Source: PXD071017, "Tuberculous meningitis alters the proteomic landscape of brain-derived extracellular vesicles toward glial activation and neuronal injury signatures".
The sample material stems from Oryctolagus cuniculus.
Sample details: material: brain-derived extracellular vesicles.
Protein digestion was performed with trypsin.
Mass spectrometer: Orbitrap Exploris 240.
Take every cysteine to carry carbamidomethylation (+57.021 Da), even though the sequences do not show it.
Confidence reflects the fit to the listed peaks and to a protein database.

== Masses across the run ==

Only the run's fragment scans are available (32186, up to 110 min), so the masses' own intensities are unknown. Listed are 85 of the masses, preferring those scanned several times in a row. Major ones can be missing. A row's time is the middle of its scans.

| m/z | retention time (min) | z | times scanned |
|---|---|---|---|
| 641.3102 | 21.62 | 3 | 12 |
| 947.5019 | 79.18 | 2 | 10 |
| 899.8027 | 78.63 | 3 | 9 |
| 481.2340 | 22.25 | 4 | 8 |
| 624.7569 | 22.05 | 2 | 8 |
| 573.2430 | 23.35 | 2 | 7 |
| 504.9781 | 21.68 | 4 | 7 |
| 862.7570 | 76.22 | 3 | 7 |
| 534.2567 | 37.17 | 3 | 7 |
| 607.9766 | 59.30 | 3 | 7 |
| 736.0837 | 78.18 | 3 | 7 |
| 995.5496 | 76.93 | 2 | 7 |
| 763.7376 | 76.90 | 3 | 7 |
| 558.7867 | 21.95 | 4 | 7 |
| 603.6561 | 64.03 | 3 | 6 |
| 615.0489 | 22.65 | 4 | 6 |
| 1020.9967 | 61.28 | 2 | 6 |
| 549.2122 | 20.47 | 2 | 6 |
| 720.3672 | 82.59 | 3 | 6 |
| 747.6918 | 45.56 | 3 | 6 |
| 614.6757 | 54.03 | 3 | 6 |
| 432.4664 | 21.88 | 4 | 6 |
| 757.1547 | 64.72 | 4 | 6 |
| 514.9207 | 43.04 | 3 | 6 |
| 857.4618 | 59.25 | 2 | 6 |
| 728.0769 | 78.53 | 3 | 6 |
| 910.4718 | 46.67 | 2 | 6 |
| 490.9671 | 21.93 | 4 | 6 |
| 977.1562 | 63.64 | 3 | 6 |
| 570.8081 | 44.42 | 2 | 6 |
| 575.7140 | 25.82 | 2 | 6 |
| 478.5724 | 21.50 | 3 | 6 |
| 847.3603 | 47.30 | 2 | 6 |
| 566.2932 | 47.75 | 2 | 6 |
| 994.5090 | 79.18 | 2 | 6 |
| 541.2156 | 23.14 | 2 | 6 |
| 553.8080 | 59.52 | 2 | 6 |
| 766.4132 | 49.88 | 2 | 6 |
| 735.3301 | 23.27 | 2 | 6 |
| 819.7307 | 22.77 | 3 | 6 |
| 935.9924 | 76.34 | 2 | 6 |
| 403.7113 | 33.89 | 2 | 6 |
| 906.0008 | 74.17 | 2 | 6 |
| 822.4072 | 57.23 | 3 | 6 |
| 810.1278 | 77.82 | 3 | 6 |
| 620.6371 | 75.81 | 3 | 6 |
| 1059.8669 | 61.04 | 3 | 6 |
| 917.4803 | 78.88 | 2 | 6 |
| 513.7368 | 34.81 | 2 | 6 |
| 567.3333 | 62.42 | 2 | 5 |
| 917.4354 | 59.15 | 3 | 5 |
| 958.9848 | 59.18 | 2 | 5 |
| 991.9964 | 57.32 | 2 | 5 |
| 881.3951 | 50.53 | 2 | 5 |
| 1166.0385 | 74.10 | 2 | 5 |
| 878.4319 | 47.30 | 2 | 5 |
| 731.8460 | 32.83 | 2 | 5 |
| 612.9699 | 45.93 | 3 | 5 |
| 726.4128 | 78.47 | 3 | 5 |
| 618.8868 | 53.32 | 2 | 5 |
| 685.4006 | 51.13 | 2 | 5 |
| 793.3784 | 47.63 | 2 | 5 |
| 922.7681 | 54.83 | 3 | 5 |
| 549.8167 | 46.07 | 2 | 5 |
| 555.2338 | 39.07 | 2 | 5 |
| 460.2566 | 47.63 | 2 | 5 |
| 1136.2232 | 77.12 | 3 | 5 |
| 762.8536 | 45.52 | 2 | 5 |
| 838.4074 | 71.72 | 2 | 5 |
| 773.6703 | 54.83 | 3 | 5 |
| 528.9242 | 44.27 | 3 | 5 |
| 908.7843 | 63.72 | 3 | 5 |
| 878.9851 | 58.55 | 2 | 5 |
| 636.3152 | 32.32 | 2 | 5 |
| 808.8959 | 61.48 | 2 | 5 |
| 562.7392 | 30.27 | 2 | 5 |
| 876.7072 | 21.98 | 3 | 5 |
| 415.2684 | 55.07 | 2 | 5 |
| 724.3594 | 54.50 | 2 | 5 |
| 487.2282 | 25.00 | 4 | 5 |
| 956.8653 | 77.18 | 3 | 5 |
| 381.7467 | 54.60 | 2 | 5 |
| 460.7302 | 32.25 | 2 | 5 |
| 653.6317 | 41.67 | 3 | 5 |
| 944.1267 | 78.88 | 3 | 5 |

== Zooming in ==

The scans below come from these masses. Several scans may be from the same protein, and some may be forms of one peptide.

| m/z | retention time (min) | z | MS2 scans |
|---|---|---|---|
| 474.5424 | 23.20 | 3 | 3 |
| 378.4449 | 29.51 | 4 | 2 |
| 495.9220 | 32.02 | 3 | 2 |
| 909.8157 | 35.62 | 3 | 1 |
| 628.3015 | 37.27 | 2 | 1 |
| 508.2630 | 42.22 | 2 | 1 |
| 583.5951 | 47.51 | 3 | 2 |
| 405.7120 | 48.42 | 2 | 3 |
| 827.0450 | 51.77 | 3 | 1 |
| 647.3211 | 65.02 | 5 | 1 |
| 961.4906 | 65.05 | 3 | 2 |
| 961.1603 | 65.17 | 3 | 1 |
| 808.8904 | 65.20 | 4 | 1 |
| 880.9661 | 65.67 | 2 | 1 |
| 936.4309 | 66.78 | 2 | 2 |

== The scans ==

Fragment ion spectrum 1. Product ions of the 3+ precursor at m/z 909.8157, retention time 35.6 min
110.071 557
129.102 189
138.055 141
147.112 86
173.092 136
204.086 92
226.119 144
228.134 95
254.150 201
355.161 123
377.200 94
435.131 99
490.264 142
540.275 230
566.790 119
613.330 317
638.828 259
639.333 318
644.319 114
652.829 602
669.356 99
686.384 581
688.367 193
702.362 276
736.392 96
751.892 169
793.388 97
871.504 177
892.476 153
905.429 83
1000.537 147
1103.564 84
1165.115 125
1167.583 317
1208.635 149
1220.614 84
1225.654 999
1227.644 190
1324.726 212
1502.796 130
Sequences that fit:
1) ATVQGAQHVFQHVVPQEGKPVTNQK: very strong
Protein: Bleomycin hydrolase (BLMH, A0A5F9C901)
Annotated peaks: y1 (147.112) | y4 (490.264) | y6 (686.384) | y8 (871.504) | y9 (1000.537) | y11 (1225.654) | y11++ (613.330) | y12 (1324.726) | b2 (173.092) | b8 (793.388) | b9 (892.476) | b11 (1167.583) | b12++ (652.829) | b13++ (702.362) | b14 (1502.796) | b14++ (751.892) | y1-H2O (129.102) | y6-NH3 (669.356) | y11-NH3 (1208.635) | b3-H2O (254.150) | b12-NH3++ (644.319) | int PQ (226.119) | int VQ (228.134) | int PQE (355.161) | int PQEGK (540.275) | imm(H) (110.071)

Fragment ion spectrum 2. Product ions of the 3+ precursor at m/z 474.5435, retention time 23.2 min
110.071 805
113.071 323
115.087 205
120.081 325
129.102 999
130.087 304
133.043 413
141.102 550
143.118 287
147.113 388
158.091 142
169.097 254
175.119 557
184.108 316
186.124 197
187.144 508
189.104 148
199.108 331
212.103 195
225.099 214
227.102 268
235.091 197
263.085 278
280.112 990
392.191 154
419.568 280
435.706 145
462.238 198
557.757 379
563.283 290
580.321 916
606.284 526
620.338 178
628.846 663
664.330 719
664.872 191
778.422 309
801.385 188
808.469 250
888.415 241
Sequences that fit:
1) CFPESHTTEASR: very strong
Protein: Bleomycin hydrolase (BLMH, A0A5F9C901)
Annotated peaks: y1 (175.119) | y4 (462.238) | y5 (563.283) | y6 (664.330) | y7 (801.385) | y8 (888.415) | y10++ (557.757) | y1-NH3 (158.091) | y7-H2O++ (392.191) | y8-H2O++ (435.706) | a1 (133.043) | a2 (280.112) | imm(H) (110.071) | imm(F) (120.081)

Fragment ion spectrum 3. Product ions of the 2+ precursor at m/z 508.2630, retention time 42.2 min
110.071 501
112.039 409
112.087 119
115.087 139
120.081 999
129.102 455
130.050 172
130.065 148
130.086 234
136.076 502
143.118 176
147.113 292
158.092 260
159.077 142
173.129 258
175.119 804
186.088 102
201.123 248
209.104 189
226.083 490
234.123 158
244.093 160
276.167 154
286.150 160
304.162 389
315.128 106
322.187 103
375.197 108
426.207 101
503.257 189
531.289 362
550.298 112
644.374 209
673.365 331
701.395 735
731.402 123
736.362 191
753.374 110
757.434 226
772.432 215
Sequences that fit:
1) [Acetyl]-SNAGLNLER: very strong
Protein: Bleomycin hydrolase (BLMH, A0A5F9C901)
Annotated peaks: y1 (175.119) | y2 (304.162) | y4 (531.289) | y5 (644.374) | y6 (701.395) | y7 (772.432) | b1 (130.050) | b2 (244.093) | b3 (315.128) | y1-NH3 (158.092) | y2-H2O (286.150) | b2-H2O (226.083) | imm(R-NH3) (112.087)
Further peaks fit a co-eluting peptide: HALVEADIGIQAER, 3+, precursor 507.94. Ions: b2 (209.104) | b3 (322.187) | y3 (375.197) | y4 (503.257) | b5 (550.298) | y6 (673.365) | b7 (736.362)

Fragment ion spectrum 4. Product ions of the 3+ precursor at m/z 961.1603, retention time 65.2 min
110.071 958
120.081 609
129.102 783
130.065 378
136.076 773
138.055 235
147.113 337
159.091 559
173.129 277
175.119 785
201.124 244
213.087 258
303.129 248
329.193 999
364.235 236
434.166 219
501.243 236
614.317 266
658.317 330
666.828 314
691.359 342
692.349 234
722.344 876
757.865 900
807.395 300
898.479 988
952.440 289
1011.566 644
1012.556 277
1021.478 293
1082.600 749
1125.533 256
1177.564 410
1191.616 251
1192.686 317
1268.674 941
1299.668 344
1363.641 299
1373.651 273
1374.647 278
Sequences that fit:
1) LLHSPHQNVCEQAVWALGNIIGDGPR: strong
Protein: Importin subunit alpha (KPNA4, G1SG68)
Annotated peaks: y1 (175.119) | y3 (329.193) | y5 (501.243) | y9 (898.479) | y10 (1011.566) | y11 (1082.600) | y12 (1268.674) | b3 (364.235) | b11++ (658.317) | b12++ (722.344) | b13++ (757.865) | b14++ (807.395) | imm(H) (110.071) | imm(W) (159.091)

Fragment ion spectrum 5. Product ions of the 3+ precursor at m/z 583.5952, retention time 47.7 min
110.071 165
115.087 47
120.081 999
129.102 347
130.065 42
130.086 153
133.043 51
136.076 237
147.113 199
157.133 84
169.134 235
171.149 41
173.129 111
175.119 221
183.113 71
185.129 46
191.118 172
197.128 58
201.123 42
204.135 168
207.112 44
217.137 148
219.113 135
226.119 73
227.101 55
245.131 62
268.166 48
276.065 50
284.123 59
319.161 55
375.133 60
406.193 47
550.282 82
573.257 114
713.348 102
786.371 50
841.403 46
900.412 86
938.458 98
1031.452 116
Sequences that fit:
1) LMVDCVMNNVTCHR: strong
Protein: Fatty acid binding protein 5 (FABP5, G1SZ91)
Annotated peaks: y1 (175.119) | y4 (573.257) | y6 (786.371) | y7 (900.412) | y8 (1031.452) | b2 (245.131) | a2 (217.137) | imm(H) (110.071) | imm(C(cam)) (133.043)

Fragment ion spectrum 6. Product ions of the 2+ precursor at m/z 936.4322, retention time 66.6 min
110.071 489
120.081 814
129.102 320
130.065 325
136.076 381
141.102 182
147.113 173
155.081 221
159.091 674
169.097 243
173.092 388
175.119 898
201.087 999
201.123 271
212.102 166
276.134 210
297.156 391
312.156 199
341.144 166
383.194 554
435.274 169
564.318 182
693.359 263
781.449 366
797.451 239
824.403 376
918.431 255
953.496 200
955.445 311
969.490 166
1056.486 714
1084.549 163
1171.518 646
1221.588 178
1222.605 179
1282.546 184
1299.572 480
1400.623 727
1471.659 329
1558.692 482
Sequences that fit:
1) AEISATQDTMMEEIFR: very strong
Protein: Bleomycin hydrolase (BLMH, A0A5F9C901)
Annotated peaks: y1 (175.119) | y3 (435.274) | y4 (564.318) | y5 (693.359) | y6 (824.403) | y7 (955.445) | y8 (1056.486) | y9 (1171.518) | y10 (1299.572) | y11 (1400.623) | y12 (1471.659) | y13 (1558.692) | b2 (201.087) | y10-NH3 (1282.546) | b4-H2O (383.194) | a2 (173.092) | int IS (201.123) | imm(F) (120.081)

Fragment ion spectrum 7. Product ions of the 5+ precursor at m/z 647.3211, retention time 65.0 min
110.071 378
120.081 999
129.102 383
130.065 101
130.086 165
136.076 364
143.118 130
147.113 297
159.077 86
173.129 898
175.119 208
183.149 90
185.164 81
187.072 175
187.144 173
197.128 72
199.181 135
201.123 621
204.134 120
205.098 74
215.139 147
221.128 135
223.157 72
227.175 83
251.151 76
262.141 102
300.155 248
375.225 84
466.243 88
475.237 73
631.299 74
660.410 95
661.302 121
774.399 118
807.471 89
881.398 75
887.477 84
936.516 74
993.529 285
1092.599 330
Sequences that fit:
1) LTFGESLMTHAMTFTAVSEKDDRDGVFVK: weak
Protein: Bleomycin hydrolase (BLMH, A0A5F9C901), if the peptide is right
Annotated peaks: y1 (147.113) | y3++ (197.128) | b2 (215.139) | y1-H2O (129.102) | y1-NH3 (130.086) | y14-NH3++ (774.399) | a2 (187.144) | imm(H) (110.071) | imm(F) (120.081)

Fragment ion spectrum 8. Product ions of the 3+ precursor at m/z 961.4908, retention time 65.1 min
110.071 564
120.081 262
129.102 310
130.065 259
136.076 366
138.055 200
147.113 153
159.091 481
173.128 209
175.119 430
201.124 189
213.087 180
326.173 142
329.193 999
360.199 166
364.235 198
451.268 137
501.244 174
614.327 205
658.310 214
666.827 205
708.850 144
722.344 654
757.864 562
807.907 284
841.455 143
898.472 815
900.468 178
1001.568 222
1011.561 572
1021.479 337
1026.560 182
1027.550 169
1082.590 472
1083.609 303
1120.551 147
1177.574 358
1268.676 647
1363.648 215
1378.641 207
Sequences that fit:
1) LLHSPHQNVCEQAVWALGNIIGDGPR selected as M+1: very strong
Protein: Importin subunit alpha (KPNA4, G1SG68)
Annotated peaks: y1 (175.119) | y3 (329.193) | y5 (501.244) | y6 (614.327) | y8 (841.455) | y9 (898.472) | y10 (1011.561) | y11 (1082.590) | y12 (1268.676) | b3 (364.235) | b4 (451.268) | b9 (1026.560) | b11++ (658.310) | b12++ (722.344) | b13++ (757.864) | imm(H) (110.071) | imm(W) (159.091)

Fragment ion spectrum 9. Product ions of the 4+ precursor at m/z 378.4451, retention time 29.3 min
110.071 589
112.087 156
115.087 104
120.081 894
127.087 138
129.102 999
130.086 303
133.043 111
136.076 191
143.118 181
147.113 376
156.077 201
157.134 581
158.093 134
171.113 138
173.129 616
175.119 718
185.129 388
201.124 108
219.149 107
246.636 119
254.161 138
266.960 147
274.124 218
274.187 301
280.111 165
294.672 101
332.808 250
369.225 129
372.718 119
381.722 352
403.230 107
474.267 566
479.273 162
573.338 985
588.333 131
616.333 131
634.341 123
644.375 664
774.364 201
Sequences that fit:
1) ICFVNDPRPQHK: strong
Protein: Bleomycin hydrolase (BLMH, A0A5F9C901)
Annotated peaks: y1 (147.113) | y6++ (381.722) | b2 (274.124) | y1-H2O (129.102) | y1-NH3 (130.086) | y4-NH3++ (246.636) | int PRPQ (479.273) | int PRPQH (616.333) | imm(H) (110.071) | imm(R-NH3) (112.087) | imm(F) (120.081) | imm(C(cam)) (133.043)

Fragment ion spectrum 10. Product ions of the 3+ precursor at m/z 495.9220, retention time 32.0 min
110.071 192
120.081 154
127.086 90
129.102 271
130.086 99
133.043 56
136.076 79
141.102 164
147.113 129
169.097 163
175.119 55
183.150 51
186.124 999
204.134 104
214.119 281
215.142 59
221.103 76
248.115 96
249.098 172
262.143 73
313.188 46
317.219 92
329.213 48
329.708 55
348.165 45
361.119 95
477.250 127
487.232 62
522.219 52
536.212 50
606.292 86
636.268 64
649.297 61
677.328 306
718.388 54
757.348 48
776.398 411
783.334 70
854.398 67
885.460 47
Sequences that fit:
1) QHVKPLFNMEDK: strong
Protein: Bleomycin hydrolase (BLMH, A0A5F9C901)
Annotated peaks: y1 (147.113) | y2 (262.143) | y4 (522.219) | y5 (636.268) | y6 (783.334) | y1-H2O (129.102) | y1-NH3 (130.086) | b2-H2O (248.115) | b2-NH3 (249.098) | b3-NH3 (348.165) | imm(H) (110.071) | imm(F) (120.081)
Further peaks fit a co-eluting peptide: NVVAECLGK, 2+, precursor 495.26. Ions: y2 (204.134) | b2 (214.119) | b3 (313.188) | y3 (317.219) | y4 (477.250) | y5 (606.292) | y6 (677.328) | y7 (776.398)

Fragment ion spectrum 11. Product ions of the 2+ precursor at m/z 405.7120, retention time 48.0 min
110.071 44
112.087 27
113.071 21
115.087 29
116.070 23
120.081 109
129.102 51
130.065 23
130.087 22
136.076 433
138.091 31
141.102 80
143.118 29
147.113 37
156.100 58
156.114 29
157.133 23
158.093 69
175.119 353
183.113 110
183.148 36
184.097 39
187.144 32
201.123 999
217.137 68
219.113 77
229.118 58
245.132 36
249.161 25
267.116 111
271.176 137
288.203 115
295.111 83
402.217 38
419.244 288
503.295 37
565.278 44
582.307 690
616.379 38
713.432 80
Sequences that fit: not identified

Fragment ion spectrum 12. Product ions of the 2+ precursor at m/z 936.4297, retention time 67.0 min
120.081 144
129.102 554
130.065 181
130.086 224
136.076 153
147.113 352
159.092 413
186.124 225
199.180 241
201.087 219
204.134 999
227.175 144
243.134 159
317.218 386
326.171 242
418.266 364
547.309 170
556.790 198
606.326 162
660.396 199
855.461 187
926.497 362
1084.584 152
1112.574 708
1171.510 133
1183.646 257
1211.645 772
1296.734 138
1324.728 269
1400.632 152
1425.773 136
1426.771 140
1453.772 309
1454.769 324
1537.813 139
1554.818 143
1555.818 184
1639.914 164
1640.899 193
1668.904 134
The same precursor as scan 6 and at about the same time. The peaks in common include that scan's b2, y9 and y11.
Sequences that fit:
1) AEISATQDTMMEEIFR: weak
Protein: Bleomycin hydrolase (BLMH, A0A5F9C901), if the peptide is right
Annotated peaks: y9 (1171.510) | y11 (1400.632) | b2 (201.087) | imm(F) (120.081)

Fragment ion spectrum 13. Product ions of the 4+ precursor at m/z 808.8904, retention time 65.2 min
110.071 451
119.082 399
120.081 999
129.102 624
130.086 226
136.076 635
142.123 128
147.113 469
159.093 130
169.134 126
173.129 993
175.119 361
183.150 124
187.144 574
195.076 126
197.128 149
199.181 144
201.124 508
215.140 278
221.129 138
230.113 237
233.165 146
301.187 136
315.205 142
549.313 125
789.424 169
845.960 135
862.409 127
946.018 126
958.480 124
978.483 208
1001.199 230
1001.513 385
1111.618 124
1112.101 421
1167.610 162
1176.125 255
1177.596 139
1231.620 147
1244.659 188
Sequences that fit:
1) LTFGESLMTHAMTFTAVSEKDDRDGVFVK: weak
Protein: Bleomycin hydrolase (BLMH, A0A5F9C901), if the peptide is right
Annotated peaks: y1 (147.113) | y3++ (197.128) | y21++ (1177.596) | b2 (215.140) | y1-H2O (129.102) | y1-NH3 (130.086) | a2 (187.144) | imm(H) (110.071) | imm(F) (120.081)

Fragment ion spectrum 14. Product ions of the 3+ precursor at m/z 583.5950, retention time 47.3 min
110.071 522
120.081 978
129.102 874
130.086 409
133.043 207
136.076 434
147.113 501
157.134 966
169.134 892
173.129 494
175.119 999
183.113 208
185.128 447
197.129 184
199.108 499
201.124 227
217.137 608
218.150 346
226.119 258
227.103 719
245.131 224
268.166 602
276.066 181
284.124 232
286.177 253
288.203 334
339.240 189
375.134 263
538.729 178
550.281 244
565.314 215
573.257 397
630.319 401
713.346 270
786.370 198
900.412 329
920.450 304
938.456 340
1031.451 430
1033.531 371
The same precursor as scan 5 and at about the same time. Recurring here: scan 5's b2, y1, y4, y6, y7 and y8.
Sequences that fit:
1) LMVDCVMNNVTCHR: strong
Protein: Fatty acid binding protein 5 (FABP5, G1SZ91)
Annotated peaks: y1 (175.119) | y4 (573.257) | y6 (786.370) | y7 (900.412) | y8 (1031.451) | b2 (245.131) | a2 (217.137) | int VDC (375.134) | imm(H) (110.071) | imm(C(cam)) (133.043)

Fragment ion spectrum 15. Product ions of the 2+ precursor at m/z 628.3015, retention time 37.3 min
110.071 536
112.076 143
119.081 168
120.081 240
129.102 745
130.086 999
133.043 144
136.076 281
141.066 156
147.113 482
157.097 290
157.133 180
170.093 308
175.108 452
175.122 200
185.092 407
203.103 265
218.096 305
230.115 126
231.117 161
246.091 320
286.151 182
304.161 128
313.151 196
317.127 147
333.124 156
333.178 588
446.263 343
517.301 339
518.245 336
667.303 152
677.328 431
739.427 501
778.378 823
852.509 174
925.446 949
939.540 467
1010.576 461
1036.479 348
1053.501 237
Sequences that fit:
1) TTQFTCALGEK: very strong
Protein: Fatty acid binding protein 5 (FABP5, G1SZ91)
Annotated peaks: y1 (147.113) | y3 (333.178) | y4 (446.263) | y5 (517.301) | y6 (677.328) | y7 (778.378) | y8 (925.446) | y9 (1053.501) | b2 (203.103) | y1-H2O (129.102) | y1-NH3 (130.086) | y9-NH3 (1036.479) | y9-H2O++ (518.245) | b2-H2O (185.092) | b3-H2O (313.151) | a2 (175.108) | int TQ (230.115) | int TCA (333.124) | imm(F) (120.081) | imm(C(cam)) (133.043)
Further peaks fit a co-eluting peptide: NMASLGGHIISR, 2+, precursor 628.33. Ions: b2 (246.091) | b3 (317.127) | y8 (852.509) | y9 (939.540) | y10 (1010.576)

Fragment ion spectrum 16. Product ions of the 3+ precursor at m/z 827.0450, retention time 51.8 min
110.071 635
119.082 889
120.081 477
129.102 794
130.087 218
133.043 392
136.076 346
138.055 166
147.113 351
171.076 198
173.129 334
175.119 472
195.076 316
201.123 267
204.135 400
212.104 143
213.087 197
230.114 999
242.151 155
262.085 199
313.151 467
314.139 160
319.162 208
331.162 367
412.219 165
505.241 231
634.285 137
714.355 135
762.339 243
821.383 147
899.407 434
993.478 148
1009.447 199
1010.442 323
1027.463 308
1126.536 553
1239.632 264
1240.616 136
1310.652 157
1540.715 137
Sequences that fit:
1) TQTVCTFTDDALVQHQEWDGK: very strong
Protein: Fatty acid binding protein 5 (FABP5, G1SZ91)
Annotated peaks: y1 (147.113) | y2 (204.135) | y3 (319.162) | y4 (505.241) | y5 (634.285) | y6 (762.339) | y7 (899.407) | y8 (1027.463) | y9 (1126.536) | y11 (1310.652) | y13 (1540.715) | y14++ (821.383) | b2 (230.114) | b3 (331.162) | y1-H2O (129.102) | y1-NH3 (130.087) | y8-H2O (1009.447) | y8-NH3 (1010.442) | b2-H2O (212.104) | b2-NH3 (213.087) | b3-H2O (313.151) | b3-NH3 (314.139) | b4-H2O (412.219) | int TV-CO (173.129) | int TV (201.123) | int CT (262.085) | imm(H) (110.071) | imm(F) (120.081) | imm(C(cam)) (133.043)

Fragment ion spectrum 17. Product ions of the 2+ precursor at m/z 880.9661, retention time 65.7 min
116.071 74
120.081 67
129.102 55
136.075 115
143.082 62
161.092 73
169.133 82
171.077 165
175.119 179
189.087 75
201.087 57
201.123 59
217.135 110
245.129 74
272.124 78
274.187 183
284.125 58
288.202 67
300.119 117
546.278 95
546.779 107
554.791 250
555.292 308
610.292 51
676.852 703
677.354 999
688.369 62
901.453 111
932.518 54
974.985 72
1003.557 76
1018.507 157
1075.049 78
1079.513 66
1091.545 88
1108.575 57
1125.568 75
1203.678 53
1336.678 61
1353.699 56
Sequences that fit: unidentified

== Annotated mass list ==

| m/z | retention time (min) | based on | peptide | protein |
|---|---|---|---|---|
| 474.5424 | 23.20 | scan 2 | CFPESHTTEASR | BLMH |
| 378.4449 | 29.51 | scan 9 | ICFVNDPRPQHK | BLMH |
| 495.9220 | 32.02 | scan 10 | QHVKPLFNMEDK | BLMH |
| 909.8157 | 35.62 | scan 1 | ATVQGAQHVFQHVVPQEGKPVTNQK | BLMH |
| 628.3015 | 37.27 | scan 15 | TTQFTCALGEK | FABP5 |
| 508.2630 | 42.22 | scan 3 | [Acetyl]-SNAGLNLER | BLMH |
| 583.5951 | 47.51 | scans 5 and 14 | LMVDCVMNNVTCHR | FABP5 |
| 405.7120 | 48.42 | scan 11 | not assigned | - |
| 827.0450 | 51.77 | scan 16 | TQTVCTFTDDALVQHQEWDGK | FABP5 |
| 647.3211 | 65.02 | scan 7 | LTFGESLMTHAMTFTAVSEKDDRDGVFVK (uncertain) | BLMH, if the peptide is right |
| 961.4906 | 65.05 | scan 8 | LLHSPHQNVCEQAVWALGNIIGDGPR selected as M+1 | KPNA4 |
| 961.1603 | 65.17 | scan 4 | LLHSPHQNVCEQAVWALGNIIGDGPR | KPNA4 |
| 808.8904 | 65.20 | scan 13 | LTFGESLMTHAMTFTAVSEKDDRDGVFVK (uncertain) | BLMH, if the peptide is right |
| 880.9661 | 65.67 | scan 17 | not assigned | - |
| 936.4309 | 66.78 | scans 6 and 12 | AEISATQDTMMEEIFR | BLMH |

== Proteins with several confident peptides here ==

- Scans 1, 2, 3, 6, 9 and 10: 6 peptides of Bleomycin hydrolase (BLMH, A0A5F9C901). These scans cover residues 2-10, 44-68, 164-175, 203-218 and 256-279 of its 459 residues. Scans 7, 12 and 13 may belong here too.
- Scans 5, 14, 15 and 16: 3 peptides of Fatty acid binding protein 5 (FABP5, G1SZ91). These scans cover residues 28-38, 49-69 and 82-95 of its 101 residues.